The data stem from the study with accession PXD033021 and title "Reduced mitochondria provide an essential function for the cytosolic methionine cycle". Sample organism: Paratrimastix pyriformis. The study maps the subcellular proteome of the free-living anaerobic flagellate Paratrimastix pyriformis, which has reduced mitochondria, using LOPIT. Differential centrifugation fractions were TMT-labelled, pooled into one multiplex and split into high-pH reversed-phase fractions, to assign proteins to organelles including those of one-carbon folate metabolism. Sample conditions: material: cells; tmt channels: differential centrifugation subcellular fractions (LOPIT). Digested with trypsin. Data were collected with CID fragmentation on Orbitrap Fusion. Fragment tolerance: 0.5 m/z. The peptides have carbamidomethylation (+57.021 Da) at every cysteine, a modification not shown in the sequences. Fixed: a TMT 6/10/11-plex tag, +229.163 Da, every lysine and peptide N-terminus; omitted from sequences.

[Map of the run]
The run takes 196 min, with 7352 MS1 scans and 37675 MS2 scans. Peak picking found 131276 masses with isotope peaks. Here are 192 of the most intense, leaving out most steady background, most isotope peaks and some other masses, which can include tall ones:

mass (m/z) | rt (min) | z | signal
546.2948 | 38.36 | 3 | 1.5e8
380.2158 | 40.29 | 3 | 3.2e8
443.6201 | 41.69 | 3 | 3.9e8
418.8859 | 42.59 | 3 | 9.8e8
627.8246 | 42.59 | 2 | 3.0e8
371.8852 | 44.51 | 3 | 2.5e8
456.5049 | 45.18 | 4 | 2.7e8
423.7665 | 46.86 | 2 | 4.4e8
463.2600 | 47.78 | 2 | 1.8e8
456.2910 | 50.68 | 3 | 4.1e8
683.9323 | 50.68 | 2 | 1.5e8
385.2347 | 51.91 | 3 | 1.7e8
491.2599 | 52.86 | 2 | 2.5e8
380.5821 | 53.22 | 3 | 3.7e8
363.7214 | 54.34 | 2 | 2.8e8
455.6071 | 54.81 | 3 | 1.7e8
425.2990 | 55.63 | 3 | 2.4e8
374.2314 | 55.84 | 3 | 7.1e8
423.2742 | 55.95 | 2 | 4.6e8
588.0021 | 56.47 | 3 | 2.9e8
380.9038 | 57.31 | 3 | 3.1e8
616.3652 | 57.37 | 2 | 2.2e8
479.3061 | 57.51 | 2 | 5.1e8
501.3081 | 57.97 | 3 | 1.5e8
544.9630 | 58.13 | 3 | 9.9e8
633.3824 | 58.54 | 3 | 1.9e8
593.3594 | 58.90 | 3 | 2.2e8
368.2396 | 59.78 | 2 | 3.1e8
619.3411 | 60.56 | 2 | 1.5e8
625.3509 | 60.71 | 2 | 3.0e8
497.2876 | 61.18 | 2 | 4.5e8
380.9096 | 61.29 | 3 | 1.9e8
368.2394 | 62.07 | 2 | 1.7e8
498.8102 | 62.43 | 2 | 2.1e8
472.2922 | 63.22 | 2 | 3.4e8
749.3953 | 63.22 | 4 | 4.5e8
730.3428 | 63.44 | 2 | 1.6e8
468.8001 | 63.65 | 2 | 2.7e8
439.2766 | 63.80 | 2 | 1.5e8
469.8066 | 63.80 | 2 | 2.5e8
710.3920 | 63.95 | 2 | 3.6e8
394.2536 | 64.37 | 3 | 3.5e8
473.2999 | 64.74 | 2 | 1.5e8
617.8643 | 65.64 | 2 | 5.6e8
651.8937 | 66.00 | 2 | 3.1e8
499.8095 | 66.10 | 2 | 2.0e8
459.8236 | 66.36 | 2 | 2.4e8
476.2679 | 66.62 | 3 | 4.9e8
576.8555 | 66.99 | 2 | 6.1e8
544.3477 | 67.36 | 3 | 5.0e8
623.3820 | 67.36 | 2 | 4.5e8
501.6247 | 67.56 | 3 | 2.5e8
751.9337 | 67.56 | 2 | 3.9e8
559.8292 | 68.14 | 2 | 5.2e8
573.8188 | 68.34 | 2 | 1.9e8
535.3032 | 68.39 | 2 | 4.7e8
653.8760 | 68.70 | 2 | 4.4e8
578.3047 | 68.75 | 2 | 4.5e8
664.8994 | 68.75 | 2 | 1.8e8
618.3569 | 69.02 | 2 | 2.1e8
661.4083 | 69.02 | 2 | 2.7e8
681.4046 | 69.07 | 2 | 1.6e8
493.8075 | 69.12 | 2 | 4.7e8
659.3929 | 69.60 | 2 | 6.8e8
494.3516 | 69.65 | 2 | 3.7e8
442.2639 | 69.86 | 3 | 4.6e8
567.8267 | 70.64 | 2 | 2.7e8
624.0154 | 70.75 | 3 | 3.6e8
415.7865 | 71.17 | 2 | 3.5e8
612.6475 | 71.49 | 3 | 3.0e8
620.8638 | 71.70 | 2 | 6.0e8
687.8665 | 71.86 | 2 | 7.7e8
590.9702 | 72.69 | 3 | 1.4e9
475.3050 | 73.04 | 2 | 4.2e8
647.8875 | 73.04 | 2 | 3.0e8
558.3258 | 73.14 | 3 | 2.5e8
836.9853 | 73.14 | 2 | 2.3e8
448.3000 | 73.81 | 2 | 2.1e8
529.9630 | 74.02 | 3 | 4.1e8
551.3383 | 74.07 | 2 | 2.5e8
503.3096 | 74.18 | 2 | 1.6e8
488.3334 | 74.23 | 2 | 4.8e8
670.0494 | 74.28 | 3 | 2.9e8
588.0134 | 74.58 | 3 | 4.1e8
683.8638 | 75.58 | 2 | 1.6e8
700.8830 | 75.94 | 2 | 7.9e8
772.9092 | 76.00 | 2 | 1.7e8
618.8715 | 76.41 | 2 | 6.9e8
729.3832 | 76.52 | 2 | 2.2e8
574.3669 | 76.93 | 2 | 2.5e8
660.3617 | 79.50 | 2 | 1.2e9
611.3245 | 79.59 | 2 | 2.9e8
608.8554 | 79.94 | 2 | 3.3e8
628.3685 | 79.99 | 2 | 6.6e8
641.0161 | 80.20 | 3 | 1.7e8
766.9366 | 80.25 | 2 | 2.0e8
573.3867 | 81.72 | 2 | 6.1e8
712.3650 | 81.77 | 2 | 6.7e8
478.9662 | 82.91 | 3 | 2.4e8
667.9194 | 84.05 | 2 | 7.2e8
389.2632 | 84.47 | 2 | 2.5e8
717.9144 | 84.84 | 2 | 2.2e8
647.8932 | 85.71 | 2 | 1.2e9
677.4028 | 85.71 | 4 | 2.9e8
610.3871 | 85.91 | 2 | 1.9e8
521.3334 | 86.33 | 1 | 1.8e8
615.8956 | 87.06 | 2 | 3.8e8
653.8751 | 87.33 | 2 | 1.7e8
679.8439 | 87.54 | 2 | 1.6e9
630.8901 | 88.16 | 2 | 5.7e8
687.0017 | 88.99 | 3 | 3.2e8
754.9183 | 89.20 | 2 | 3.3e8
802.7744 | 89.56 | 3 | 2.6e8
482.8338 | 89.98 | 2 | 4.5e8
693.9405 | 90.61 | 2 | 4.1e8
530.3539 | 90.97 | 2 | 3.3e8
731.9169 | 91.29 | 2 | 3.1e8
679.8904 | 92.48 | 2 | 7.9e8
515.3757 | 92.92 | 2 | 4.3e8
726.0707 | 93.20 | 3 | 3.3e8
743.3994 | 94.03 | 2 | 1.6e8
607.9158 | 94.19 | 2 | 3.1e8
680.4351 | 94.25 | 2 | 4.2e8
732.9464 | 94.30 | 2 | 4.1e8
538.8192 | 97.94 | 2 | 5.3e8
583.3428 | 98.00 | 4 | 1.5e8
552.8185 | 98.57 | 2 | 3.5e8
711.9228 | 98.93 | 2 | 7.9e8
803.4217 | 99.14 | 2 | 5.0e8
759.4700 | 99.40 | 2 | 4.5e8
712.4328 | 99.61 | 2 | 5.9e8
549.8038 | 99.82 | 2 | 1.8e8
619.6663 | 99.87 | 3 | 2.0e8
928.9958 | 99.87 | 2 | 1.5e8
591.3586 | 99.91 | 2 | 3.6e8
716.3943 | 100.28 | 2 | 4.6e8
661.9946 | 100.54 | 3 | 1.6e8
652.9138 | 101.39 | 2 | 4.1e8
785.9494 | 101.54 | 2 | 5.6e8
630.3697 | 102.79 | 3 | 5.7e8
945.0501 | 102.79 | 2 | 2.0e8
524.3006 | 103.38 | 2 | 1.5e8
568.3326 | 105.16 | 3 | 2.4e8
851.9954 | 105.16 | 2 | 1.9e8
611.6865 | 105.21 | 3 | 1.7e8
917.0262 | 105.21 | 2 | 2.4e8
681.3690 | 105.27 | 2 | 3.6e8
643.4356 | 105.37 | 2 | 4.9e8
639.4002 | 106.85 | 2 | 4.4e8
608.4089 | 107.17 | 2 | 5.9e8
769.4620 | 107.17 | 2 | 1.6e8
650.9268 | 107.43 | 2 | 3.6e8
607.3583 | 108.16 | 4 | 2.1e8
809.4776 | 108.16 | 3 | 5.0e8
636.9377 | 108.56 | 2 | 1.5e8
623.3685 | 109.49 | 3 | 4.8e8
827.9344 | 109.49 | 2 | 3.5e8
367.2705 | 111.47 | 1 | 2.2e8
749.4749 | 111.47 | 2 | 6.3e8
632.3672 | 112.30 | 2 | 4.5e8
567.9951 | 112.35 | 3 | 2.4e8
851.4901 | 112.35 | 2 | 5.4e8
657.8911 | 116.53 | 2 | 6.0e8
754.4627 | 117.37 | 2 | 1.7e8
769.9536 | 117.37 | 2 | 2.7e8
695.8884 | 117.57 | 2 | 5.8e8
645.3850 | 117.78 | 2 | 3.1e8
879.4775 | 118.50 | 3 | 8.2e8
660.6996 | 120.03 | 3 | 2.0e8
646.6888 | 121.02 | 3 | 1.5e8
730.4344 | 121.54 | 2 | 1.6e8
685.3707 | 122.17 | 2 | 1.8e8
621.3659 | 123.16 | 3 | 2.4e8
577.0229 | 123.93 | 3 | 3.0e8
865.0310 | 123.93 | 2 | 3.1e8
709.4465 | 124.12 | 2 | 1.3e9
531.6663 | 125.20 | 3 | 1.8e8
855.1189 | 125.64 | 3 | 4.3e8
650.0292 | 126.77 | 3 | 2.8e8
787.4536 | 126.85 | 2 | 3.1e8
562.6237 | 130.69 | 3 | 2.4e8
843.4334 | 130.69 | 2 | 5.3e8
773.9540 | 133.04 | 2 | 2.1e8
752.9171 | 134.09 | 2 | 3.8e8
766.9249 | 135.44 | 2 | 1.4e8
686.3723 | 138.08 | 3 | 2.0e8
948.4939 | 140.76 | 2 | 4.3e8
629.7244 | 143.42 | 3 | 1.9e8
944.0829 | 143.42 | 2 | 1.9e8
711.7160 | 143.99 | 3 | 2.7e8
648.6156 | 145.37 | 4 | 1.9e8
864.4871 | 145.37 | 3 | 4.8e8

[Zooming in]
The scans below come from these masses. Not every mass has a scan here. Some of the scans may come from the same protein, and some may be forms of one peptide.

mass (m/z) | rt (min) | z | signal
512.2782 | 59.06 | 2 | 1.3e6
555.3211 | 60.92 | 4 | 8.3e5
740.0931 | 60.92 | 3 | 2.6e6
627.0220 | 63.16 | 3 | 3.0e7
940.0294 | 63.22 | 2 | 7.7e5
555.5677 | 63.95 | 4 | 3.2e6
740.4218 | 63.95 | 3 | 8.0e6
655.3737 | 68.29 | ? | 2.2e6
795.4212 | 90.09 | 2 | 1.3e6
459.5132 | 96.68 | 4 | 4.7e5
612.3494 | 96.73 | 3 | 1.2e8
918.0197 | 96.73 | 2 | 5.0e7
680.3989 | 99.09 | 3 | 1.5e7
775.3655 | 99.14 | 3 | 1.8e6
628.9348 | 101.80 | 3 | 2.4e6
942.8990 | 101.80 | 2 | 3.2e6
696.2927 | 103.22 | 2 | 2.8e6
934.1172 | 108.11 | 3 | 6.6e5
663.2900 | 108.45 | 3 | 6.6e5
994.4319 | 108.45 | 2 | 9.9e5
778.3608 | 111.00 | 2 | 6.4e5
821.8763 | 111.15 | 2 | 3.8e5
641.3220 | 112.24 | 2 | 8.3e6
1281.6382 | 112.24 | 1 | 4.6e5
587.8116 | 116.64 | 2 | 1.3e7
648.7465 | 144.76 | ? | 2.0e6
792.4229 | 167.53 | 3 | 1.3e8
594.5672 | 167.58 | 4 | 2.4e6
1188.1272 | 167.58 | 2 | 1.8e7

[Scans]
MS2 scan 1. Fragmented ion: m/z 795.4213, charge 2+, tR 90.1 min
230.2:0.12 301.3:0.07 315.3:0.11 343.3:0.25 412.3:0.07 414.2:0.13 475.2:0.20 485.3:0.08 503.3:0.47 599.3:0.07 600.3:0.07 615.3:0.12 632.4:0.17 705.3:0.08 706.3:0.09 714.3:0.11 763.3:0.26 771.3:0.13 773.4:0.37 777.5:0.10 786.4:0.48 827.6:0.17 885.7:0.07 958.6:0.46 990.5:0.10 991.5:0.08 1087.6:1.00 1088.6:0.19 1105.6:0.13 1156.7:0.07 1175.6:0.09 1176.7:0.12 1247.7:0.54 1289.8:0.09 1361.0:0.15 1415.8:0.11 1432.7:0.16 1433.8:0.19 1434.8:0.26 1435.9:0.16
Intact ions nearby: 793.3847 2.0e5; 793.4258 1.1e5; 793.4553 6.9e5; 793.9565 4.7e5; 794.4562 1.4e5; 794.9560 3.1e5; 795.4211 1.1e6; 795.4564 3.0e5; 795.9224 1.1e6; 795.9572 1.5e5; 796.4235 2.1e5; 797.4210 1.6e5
Putative IDs:
#1 LCPGGIMPTSTAR: 0.99
Source protein: Pyruvate:ferredoxin oxidoreductase (PAPYR_5359, A0ABQ8UHW7)
Assignments: a1 at 315.3 | b1 at 343.3 | a2 at 475.2 | b2-18 at 485.3 | b2 at 503.3 | y6-17 or y12-18^2 at 615.3 | y6 at 632.4 | b5 at 714.3 | y7 at 763.3 | prec-18^2 at 786.4 | b6 at 827.6 | b7 at 958.6 | y10 at 990.5 | y11 at 1087.6 | y11 iso1 at 1088.6 | b9 at 1156.7 | y12 at 1247.7 | b12 at 1415.8

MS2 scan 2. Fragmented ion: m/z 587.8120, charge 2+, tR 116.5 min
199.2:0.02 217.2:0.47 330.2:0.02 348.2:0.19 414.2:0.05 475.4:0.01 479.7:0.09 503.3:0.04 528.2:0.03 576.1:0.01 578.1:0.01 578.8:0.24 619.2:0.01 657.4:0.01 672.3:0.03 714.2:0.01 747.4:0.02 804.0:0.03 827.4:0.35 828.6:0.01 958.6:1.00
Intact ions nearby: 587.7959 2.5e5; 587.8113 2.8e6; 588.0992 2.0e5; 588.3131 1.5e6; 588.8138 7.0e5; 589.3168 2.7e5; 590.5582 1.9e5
Relative to scan 1, this peptide measures about 415.22 Da lighter. Recurring here: scan 1's b2, b6 and b7. Shifted by that mass: that scan's y6 to 217.2 (y2 here), y7 to 348.2 (y3 here), y11 to 672.3 (y7 here).
Putative IDs:
#1 LCPGGIMPT: 0.99
Source protein: Pyruvate:ferredoxin oxidoreductase (PAPYR_5359, A0ABQ8UHW7)
Assignments: y2-18 at 199.2 | y2 at 217.2 | y3 at 348.2 | b2 at 503.3 | prec-18^2 at 578.8 | b4 at 657.4 | y7 at 672.3 | b6 at 827.4 | b6 iso1 at 828.6 | b7 at 958.6

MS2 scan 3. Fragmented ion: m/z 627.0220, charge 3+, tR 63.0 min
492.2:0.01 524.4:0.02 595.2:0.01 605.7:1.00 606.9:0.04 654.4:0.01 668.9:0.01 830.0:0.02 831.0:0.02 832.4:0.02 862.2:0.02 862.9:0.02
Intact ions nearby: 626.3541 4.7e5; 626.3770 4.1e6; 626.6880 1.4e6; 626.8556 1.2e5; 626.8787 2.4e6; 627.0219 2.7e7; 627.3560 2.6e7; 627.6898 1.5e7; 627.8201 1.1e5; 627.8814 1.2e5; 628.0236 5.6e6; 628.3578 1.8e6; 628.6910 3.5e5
Putative IDs:
#1 ALEM(ox)KPYPTQAR: 0.90
Source protein: Pyruvate:ferredoxin oxidoreductase (PAPYR_5359, A0ABQ8UHW7)
Assignments: no ion series assigned

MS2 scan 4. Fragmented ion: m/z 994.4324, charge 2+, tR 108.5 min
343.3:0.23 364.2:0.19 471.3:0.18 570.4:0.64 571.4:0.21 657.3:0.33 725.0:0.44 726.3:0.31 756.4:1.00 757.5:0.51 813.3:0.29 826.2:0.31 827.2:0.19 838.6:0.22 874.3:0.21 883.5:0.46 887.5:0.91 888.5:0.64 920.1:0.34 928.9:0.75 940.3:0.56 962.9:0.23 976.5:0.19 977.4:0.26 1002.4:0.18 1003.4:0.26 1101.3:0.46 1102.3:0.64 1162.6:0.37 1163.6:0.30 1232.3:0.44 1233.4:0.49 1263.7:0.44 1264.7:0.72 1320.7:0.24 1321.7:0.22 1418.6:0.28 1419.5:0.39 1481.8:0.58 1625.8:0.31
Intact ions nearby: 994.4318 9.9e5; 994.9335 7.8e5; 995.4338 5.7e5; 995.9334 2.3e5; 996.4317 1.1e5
Putative IDs:
#1 IQVSVMDCTGCGSCAN: 0.99
Source protein: Pyruvate:ferredoxin oxidoreductase (PAPYR_5359, A0ABQ8UHW7)
Assignments: b1 at 343.3 | y3 at 364.2 | b2 at 471.3 | b3 at 570.4 | b3 iso1 at 571.4 | b4 at 657.3 | y7 at 725.0 | b5 at 756.4 | b5 iso1 at 757.5 | y8 at 826.2 | y8 iso1 at 827.2 | b6 at 887.5 | b6 iso1 at 888.5 | b7 at 1002.4 | y10 at 1101.3 | b8 at 1162.6 | b8 iso1 at 1163.6 | y11 at 1232.3 | b9 at 1263.7 | b10 at 1320.7 | b10 iso1 at 1321.7 | y13 at 1418.6

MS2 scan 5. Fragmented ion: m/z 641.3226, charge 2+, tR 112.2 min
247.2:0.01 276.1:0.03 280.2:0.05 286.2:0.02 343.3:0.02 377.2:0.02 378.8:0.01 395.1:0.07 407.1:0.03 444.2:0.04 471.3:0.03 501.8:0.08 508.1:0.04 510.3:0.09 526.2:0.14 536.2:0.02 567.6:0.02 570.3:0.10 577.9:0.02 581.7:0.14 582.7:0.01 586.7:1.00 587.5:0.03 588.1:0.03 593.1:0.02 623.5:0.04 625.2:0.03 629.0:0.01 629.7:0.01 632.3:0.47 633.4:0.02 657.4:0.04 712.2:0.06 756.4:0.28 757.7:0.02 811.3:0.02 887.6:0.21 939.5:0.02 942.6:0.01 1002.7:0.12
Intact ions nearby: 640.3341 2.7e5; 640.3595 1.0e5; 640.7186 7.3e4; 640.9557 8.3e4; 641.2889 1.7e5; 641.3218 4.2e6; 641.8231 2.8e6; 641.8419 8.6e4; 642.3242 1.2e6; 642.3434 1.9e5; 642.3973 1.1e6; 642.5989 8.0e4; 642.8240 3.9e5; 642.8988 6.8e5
Against scan 4, the neutral mass is about 706.22 Da lighter. Shared peaks include that scan's b1, b2, b3, b4, b5, b6 and b7. Moved by the same mass: scan 4's y10 to 395.1 (y3 here), y11 to 526.2 (y4 here), y13 to 712.2 (y6 here).
Putative IDs:
#1 IQVSVMDCT: 0.99
Source protein: Pyruvate:ferredoxin oxidoreductase (PAPYR_5359, A0ABQ8UHW7)
Assignments: y2 at 280.2 | b1 at 343.3 | y3-18 at 377.2 | y3 at 395.1 | b2 at 471.3 | y4-18 at 508.1 | y4 at 526.2 | b3 at 570.3 | y5 at 625.2 | prec-18^2 at 632.3 | b4 at 657.4 | y6 at 712.2 | b5 at 756.4 | y7 at 811.3 | b6 at 887.6 | b7 at 1002.7

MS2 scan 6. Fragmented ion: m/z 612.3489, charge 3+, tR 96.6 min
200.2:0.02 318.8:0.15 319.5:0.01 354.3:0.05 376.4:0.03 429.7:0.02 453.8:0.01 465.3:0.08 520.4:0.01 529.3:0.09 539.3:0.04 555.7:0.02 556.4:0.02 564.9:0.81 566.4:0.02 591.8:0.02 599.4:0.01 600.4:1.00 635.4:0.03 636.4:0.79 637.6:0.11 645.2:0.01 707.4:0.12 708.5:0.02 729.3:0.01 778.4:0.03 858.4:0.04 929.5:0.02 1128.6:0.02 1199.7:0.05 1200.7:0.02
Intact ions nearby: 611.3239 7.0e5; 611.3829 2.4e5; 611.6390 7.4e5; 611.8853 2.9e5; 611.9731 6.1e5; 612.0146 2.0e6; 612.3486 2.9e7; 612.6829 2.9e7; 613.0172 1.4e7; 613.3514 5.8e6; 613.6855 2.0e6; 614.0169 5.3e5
Putative IDs:
#1 LVTDAEAQAAPYK: 0.99
Source protein: Pyruvate:ferredoxin oxidoreductase (PAPYR_5359, A0ABQ8UHW7)
Assignments: y3^2 at 318.8 | y4^2 at 354.3 | y1 at 376.4 | b6^2 at 429.7 | b7^2 at 465.3 | b8^2 at 529.3 | y2 at 539.3 | b9^2 at 564.9 | b10^2 at 600.4 | y3 at 636.4 | y3 iso1 at 637.6 | y4 at 707.4 | y4 iso1 at 708.5 | y5 at 778.4 | b6 at 858.4 | b7 at 929.5 | b9 at 1128.6 | b10 at 1199.7 | b10 iso1 at 1200.7

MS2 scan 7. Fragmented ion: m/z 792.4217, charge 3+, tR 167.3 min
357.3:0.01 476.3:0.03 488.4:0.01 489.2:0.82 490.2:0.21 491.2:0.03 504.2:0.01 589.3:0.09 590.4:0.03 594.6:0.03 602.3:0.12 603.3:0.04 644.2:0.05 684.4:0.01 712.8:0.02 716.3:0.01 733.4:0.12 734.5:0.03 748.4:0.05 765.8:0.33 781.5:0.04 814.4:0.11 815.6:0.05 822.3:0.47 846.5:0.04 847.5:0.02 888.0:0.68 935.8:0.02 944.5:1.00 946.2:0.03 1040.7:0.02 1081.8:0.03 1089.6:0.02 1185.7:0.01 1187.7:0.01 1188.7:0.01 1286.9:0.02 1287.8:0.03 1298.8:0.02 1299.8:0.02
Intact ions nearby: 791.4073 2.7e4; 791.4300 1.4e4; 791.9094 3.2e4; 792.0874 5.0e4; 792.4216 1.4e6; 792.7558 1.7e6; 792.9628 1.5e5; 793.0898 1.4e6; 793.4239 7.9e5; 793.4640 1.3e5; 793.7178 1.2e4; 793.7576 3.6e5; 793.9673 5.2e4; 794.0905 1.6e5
Putative IDs:
#1 FVLPGAPEFVNEIMIPCGR: 0.99
Source protein: Pyruvate:ferredoxin oxidoreductase (PAPYR_5359, A0ABQ8UHW7)
Assignments: b2 at 476.3 | y4 at 489.2 | y4 iso1 at 490.2 | b3 at 589.3 | b3 iso1 at 590.4 | y5 at 602.3 | y5 iso1 at 603.3 | b10^2 at 644.2 | y6 at 733.4 | y6 iso1 at 734.5 | b12^2 at 765.8 | y13^2 at 781.5 | b6 at 814.4 | b13^2 at 822.3 | y7 at 846.5 | y7 iso1 at 847.5 | b14^2 at 888.0 | b15^2 at 944.5 | y9 at 1089.6 | b9 at 1187.7 | b10 at 1286.9

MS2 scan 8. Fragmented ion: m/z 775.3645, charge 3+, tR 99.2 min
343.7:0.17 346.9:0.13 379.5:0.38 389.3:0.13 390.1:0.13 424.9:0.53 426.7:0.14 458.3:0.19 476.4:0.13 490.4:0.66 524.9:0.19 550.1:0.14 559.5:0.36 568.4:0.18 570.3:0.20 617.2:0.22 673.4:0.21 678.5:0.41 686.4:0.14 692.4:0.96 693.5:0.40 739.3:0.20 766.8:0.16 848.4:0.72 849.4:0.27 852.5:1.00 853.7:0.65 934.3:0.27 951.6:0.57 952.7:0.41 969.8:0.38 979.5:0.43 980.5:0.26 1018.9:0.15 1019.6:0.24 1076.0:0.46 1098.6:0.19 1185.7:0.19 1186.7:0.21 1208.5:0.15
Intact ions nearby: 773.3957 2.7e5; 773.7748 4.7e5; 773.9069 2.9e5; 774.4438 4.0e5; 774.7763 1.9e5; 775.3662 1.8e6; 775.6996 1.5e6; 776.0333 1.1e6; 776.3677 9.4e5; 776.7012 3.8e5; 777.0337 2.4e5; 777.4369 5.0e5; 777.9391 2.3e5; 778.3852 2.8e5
Putative IDs:
#1 CVQCAMCSFVCPHAVIR: 0.99
Source protein: Pyruvate:ferredoxin oxidoreductase (PAPYR_5359, A0ABQ8UHW7)
Assignments: y6^2 at 346.9 | b4^2 at 389.3 | b5^2 at 424.9 | y7^2 at 426.7 | y4 at 458.3 | y8^2 at 476.4 | b6^2 at 490.4 | y9^2 at 550.1 | y14^3 or b7^2 at 570.3 | b3 at 617.2 | y11^2 at 673.4 | b9-18^2 at 678.5 | y6 at 692.4 | y6 iso1 at 693.5 | y12^2 at 739.3 | b5 at 848.4 | b5 iso1 at 849.4 | y7 at 852.5 | y7 iso1 at 853.7 | b13^2 at 934.3 | y8 at 951.6 | y8 iso1 at 952.7 | b14^2 at 969.8 | b6 at 979.5 | b6 iso1 at 980.5 | b15^2 at 1018.9 | b16^2 at 1076.0 | y9 at 1098.6 | y10 at 1185.7 | b8-18 at 1208.5

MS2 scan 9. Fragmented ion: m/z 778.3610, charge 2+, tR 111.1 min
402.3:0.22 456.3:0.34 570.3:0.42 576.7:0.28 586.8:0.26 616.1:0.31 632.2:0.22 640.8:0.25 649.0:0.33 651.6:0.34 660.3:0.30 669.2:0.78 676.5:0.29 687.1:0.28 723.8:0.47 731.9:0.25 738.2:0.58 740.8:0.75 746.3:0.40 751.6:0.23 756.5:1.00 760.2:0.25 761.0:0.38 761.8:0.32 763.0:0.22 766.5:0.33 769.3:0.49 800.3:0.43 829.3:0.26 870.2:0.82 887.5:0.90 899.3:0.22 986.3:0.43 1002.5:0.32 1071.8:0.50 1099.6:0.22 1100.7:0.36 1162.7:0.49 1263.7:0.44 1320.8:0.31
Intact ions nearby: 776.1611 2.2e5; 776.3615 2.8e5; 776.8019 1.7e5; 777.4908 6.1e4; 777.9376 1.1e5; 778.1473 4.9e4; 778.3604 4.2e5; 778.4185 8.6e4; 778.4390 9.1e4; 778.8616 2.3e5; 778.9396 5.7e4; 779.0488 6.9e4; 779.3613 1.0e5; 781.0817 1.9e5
Against scan 5, this peptide measures about 274.08 Da heavier. Recurring here: scan 5's b3, b5, b6 and b7. Shifted by that mass: that scan's y3 to 669.2 (y6 here), y4 to 800.3 (y7 here), y5 to 899.3 (y8 here), y6 to 986.3 (y9 here).
Putative IDs:
#1 IQVSVMDCTGCG: 0.99
Source protein: Pyruvate:ferredoxin oxidoreductase (PAPYR_5359, A0ABQ8UHW7)
Assignments: b3 at 570.3 | y6 at 669.2 | b5 at 756.5 | prec-18^2 at 769.3 | y7 at 800.3 | b6 at 887.5 | y8 at 899.3 | y9 at 986.3 | b7 at 1002.5 | b8 at 1162.7 | b9 at 1263.7 | b10 at 1320.8

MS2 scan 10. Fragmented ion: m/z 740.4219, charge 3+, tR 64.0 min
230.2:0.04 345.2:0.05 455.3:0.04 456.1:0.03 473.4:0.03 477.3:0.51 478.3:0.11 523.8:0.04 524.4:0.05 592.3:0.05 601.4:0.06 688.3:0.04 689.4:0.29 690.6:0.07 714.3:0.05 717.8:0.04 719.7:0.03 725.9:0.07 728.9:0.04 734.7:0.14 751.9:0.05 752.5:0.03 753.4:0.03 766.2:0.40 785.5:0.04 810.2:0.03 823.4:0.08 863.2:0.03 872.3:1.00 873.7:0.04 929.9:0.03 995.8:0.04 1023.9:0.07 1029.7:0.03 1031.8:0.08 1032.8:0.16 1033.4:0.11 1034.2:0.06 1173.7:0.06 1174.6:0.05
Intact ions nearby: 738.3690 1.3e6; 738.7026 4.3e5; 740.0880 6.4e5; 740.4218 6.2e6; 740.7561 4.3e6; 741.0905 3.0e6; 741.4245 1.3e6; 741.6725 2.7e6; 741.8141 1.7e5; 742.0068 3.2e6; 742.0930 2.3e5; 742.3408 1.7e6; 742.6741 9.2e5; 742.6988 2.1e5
Putative IDs:
#1 DQQIATSAEKPN(deam)TK: 0.99
Source protein: Pyruvate:ferredoxin oxidoreductase (PAPYR_5359, A0ABQ8UHW7)
Assignments: b1 at 345.2 | b2-18 at 455.3 | b2 at 473.4 | y2 at 477.3 | y2 iso1 at 478.3 | y3 at 592.3 | b3 at 601.4 | y4 at 689.4 | y4 iso1 at 690.6 | b4 at 714.3 | prec-18^3 at 734.7 | y10^2 at 753.4 | b10^2 at 766.2 | b5 at 785.5 | y11^2 at 810.2 | b12^2 at 872.3 | y5-17 at 1029.7 | b9 at 1173.7 | b9 iso1 at 1174.6

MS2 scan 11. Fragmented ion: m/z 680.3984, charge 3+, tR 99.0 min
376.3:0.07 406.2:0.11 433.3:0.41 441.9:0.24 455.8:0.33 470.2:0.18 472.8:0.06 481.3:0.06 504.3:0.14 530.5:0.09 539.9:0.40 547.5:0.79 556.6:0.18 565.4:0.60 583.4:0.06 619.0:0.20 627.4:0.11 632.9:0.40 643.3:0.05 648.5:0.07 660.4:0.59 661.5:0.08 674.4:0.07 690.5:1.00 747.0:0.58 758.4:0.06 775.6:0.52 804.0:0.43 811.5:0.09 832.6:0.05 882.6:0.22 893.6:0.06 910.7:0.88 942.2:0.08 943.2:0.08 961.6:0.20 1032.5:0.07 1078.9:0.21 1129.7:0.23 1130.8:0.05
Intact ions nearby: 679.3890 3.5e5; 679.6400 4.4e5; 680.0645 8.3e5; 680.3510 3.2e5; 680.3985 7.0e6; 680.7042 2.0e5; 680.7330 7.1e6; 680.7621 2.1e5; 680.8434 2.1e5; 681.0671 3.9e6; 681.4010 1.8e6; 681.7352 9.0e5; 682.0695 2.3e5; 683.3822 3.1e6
Putative IDs:
#1 RGLAPSVPAWDLNGK: 0.99
Source protein: Pyruvate:ferredoxin oxidoreductase (PAPYR_5359, A0ABQ8UHW7)
Assignments: y1 at 376.3 | b6^2 at 406.2 | y2 at 433.3 | b7^2 at 455.8 | y6^2 at 481.3 | b8^2 at 504.3 | y3-17 at 530.5 | b9^2 at 539.9 | y3 at 547.5 | b3 or y8-18^2 at 556.6 | y8^2 at 565.4 | b4 at 627.4 | b10^2 at 632.9 | y4 at 660.4 | y4 iso1 at 661.5 | b11^2 at 690.5 | b12^2 at 747.0 | y5 at 775.6 | b13^2 at 804.0 | b6 at 811.5 | b14^2 at 832.6 | b7-17 at 893.6 | b7 at 910.7 | y6 at 961.6 | y7 at 1032.5 | b9 at 1078.9 | y8 at 1129.7 | y8 iso1 at 1130.8

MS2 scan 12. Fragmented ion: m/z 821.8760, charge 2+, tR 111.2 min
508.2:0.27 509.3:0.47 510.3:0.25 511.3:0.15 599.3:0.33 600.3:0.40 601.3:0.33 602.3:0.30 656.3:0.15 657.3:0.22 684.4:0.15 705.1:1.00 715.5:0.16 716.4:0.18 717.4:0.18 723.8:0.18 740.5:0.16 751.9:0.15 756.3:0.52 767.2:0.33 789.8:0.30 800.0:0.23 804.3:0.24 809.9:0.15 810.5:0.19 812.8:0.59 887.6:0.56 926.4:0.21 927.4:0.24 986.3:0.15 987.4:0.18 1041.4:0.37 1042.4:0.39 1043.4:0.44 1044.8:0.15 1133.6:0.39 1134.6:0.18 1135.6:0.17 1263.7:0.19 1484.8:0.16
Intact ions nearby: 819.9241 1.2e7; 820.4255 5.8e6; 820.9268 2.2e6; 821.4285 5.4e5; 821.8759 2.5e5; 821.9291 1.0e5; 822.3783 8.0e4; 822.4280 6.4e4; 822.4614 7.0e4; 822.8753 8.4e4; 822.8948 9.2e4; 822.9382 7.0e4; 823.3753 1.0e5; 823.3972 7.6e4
Putative IDs:
#1 IQVSVMDCTGCGS: 0.40
#2 something unlisted: 0.60
Source protein: Pyruvate:ferredoxin oxidoreductase (PAPYR_5359, A0ABQ8UHW7), if the peptide is right
Assignments: b4 at 657.3 | y7 at 756.3 | prec-18^2 at 812.8 | b6 at 887.6 | y9 at 986.3 | b9 at 1263.7

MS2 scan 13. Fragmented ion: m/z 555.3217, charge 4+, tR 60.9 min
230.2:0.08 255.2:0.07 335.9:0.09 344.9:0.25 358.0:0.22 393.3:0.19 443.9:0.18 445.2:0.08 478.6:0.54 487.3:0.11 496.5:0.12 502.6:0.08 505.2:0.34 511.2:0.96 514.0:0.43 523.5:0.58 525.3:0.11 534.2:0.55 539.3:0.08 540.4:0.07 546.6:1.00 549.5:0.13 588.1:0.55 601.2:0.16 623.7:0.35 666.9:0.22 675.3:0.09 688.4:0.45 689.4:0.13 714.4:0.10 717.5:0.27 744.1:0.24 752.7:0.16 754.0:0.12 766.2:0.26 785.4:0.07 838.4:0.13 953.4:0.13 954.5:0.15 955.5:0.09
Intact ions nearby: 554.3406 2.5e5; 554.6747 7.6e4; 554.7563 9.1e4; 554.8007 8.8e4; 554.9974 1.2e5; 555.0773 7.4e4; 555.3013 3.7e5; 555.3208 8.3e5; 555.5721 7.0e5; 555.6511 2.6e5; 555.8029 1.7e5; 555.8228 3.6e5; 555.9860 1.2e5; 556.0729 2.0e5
Against scan 10, this peptide measures about 0.99 Da lighter. Shared peaks include that scan's b3, b4, b5 and b10^2.
Putative IDs:
#1 DQQIATSAEKPNTK: 0.99
Source protein: Pyruvate:ferredoxin oxidoreductase (PAPYR_5359, A0ABQ8UHW7)
Assignments: b1 or y4^2 at 344.9 | b5^2 at 393.3 | b6^2 at 443.9 | y9^3 or b7-18^2 at 478.6 | b7^2 at 487.3 | b8-18^2 at 514.0 | y6^2 at 588.1 | b3 at 601.2 | y7^2 at 623.7 | y8^2 at 666.9 | y4 at 688.4 | y4 iso1 at 689.4 | b4 at 714.4 | y9^2 at 717.5 | y10-18^2 at 744.1 | y10^2 at 752.7 | b10^2 at 766.2 | b5 at 785.4

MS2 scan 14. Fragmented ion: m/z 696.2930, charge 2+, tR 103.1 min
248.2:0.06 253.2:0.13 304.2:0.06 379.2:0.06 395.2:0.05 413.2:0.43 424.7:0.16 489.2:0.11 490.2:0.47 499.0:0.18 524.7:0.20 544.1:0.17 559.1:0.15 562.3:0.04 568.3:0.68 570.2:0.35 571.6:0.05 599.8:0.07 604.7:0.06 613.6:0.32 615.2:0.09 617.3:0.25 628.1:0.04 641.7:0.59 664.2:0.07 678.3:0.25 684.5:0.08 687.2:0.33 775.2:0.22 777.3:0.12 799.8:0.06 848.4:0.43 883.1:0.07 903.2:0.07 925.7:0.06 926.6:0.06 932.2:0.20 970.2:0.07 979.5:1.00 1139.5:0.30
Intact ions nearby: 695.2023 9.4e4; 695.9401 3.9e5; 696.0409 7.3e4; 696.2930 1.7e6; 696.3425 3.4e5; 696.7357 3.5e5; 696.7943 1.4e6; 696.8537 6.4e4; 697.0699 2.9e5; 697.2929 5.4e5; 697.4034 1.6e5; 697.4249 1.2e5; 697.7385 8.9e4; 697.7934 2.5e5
Compared with scan 8, this peptide measures about 932.50 Da lighter. The peaks in common include scan 8's b3, b5 and b6. Shifted by that mass: scan 8's y10 to 253.2 (y2 here).
Putative IDs:
#1 CVQCAMCSF: 0.99
Source protein: Pyruvate:ferredoxin oxidoreductase (PAPYR_5359, A0ABQ8UHW7)
Assignments: y2 at 253.2 | y3-18 at 395.2 | y3 at 413.2 | b2 at 489.2 | y4 at 544.1 | y5 at 615.2 | b3 at 617.3 | prec-18^2 at 687.2 | y6 at 775.2 | b4 at 777.3 | b5 at 848.4 | y7 at 903.2 | b6 at 979.5 | b7 at 1139.5

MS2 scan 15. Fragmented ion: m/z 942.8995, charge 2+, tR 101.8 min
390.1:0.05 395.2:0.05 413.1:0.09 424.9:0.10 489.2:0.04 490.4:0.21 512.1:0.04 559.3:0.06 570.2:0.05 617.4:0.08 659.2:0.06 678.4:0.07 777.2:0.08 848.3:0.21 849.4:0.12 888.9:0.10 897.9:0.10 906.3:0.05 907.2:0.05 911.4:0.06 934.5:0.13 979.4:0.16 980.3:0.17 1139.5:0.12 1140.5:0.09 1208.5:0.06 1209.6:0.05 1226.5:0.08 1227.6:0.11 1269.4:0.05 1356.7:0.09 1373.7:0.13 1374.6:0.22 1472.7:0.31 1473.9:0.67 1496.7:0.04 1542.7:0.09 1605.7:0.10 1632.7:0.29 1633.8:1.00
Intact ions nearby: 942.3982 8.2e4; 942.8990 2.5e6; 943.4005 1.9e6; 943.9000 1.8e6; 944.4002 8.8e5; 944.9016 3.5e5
Against scan 8, the neutral mass is about 439.29 Da lighter. The peaks in common include scan 8's b3, b5 and b6. Shifted by that mass: scan 8's y7 to 413.1 (y3 here), y8 to 512.1 (y4 here), y9 to 659.2 (y5 here).
Putative IDs:
#1 CVQCAMCSFVCPH: 0.99
Source protein: Pyruvate:ferredoxin oxidoreductase (PAPYR_5359, A0ABQ8UHW7)
Assignments: b1 at 390.1 | y3-18 at 395.2 | y3 at 413.1 | b2 at 489.2 | y4 at 512.1 | b3 at 617.4 | y5 at 659.2 | b4 at 777.2 | b5 at 848.3 | b5 iso1 at 849.4 | y7 at 906.3 | b6 at 979.4 | b7 at 1139.5 | b7 iso1 at 1140.5 | b8-18 at 1208.5 | b8 at 1226.5 | b9-17 at 1356.7 | b9 at 1373.7 | b10 at 1472.7 | b11 at 1632.7

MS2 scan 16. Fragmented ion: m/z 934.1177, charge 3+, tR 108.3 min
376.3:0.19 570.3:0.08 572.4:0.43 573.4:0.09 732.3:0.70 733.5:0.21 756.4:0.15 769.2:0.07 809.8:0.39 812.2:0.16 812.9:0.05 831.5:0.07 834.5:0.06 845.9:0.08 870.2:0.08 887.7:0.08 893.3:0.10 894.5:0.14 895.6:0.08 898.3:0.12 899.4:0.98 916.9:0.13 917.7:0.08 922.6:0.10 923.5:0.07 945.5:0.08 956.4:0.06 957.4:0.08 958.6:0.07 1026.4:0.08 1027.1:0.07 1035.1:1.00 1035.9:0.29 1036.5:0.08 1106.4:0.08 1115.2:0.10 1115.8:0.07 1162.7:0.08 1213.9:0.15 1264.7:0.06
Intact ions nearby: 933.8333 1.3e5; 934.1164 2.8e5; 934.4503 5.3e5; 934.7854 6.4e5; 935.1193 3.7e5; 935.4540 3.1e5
Compared with scan 4, this peptide measures about 812.48 Da heavier. Recurring here: that scan's b3, b5 and b8.
Putative IDs:
#1 IQVSVMDCTGCGSCANVCPVK: 0.99
Source protein: Pyruvate:ferredoxin oxidoreductase (PAPYR_5359, A0ABQ8UHW7)
Assignments: y1 at 376.3 | b3 at 570.3 | y3 at 572.4 | y3 iso1 at 573.4 | y4 at 732.3 | y4 iso1 at 733.5 | b5 at 756.4 | b13^2 at 812.9 | y5 at 831.5 | b14^2 at 893.3 | y6 at 945.5 | y15^2 at 957.4 | b17^2 at 1035.1 | b18^2 at 1115.2 | y18^2 at 1115.8 | b8 at 1162.7

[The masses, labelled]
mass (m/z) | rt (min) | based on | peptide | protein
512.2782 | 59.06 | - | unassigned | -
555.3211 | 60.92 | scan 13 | DQQIATSAEKPNTK | Pyruvate:ferredoxin oxidoreductase (A0ABQ8UHW7)
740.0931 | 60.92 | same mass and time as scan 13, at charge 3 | DQQIATSAEKPNTK | Pyruvate:ferredoxin oxidoreductase (A0ABQ8UHW7)
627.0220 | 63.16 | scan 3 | ALEM(ox)KPYPTQAR | Pyruvate:ferredoxin oxidoreductase (A0ABQ8UHW7)
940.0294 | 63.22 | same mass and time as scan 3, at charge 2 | ALEM(ox)KPYPTQAR | Pyruvate:ferredoxin oxidoreductase (A0ABQ8UHW7)
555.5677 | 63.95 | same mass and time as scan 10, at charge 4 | DQQIATSAEKPN(deam)TK | Pyruvate:ferredoxin oxidoreductase (A0ABQ8UHW7)
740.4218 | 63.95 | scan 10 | DQQIATSAEKPN(deam)TK | Pyruvate:ferredoxin oxidoreductase (A0ABQ8UHW7)
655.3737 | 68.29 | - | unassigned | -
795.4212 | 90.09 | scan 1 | LCPGGIMPTSTAR | Pyruvate:ferredoxin oxidoreductase (A0ABQ8UHW7)
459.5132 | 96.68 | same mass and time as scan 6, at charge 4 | LVTDAEAQAAPYK | Pyruvate:ferredoxin oxidoreductase (A0ABQ8UHW7)
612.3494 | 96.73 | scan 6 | LVTDAEAQAAPYK | Pyruvate:ferredoxin oxidoreductase (A0ABQ8UHW7)
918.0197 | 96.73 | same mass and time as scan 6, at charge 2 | LVTDAEAQAAPYK | Pyruvate:ferredoxin oxidoreductase (A0ABQ8UHW7)
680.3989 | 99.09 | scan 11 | RGLAPSVPAWDLNGK | Pyruvate:ferredoxin oxidoreductase (A0ABQ8UHW7)
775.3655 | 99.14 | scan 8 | CVQCAMCSFVCPHAVIR | Pyruvate:ferredoxin oxidoreductase (A0ABQ8UHW7)
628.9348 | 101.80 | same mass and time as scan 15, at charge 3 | CVQCAMCSFVCPH | Pyruvate:ferredoxin oxidoreductase (A0ABQ8UHW7)
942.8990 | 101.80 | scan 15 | CVQCAMCSFVCPH | Pyruvate:ferredoxin oxidoreductase (A0ABQ8UHW7)
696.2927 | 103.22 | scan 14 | CVQCAMCSF | Pyruvate:ferredoxin oxidoreductase (A0ABQ8UHW7)
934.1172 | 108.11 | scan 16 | IQVSVMDCTGCGSCANVCPVK | Pyruvate:ferredoxin oxidoreductase (A0ABQ8UHW7)
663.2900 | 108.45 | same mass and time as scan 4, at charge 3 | IQVSVMDCTGCGSCAN | Pyruvate:ferredoxin oxidoreductase (A0ABQ8UHW7)
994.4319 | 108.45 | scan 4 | IQVSVMDCTGCGSCAN | Pyruvate:ferredoxin oxidoreductase (A0ABQ8UHW7)
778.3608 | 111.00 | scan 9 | IQVSVMDCTGCG | Pyruvate:ferredoxin oxidoreductase (A0ABQ8UHW7)
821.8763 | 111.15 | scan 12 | IQVSVMDCTGCGS (only a guess) | Pyruvate:ferredoxin oxidoreductase (A0ABQ8UHW7), if the peptide is right
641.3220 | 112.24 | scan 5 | IQVSVMDCT | Pyruvate:ferredoxin oxidoreductase (A0ABQ8UHW7)
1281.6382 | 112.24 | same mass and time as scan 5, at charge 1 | IQVSVMDCT | Pyruvate:ferredoxin oxidoreductase (A0ABQ8UHW7)
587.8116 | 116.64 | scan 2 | LCPGGIMPT | Pyruvate:ferredoxin oxidoreductase (A0ABQ8UHW7)
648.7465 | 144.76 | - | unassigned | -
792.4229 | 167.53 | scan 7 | FVLPGAPEFVNEIMIPCGR | Pyruvate:ferredoxin oxidoreductase (A0ABQ8UHW7)
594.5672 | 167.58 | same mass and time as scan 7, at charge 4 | FVLPGAPEFVNEIMIPCGR | Pyruvate:ferredoxin oxidoreductase (A0ABQ8UHW7)
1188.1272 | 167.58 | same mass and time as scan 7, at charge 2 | FVLPGAPEFVNEIMIPCGR | Pyruvate:ferredoxin oxidoreductase (A0ABQ8UHW7)

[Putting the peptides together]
- Scans 1, 2, 3, 4, 5, 6, 7, 8, 9, 10, 11, 13, 14, 15 and 16: 14 peptides of Pyruvate:ferredoxin oxidoreductase (PAPYR_5359, A0ABQ8UHW7). These scans cover residues 629-647, 661-673, 677-708, 711-723, 743-775 and 790-803 of its 1200 residues. Scan 12 may belong here too.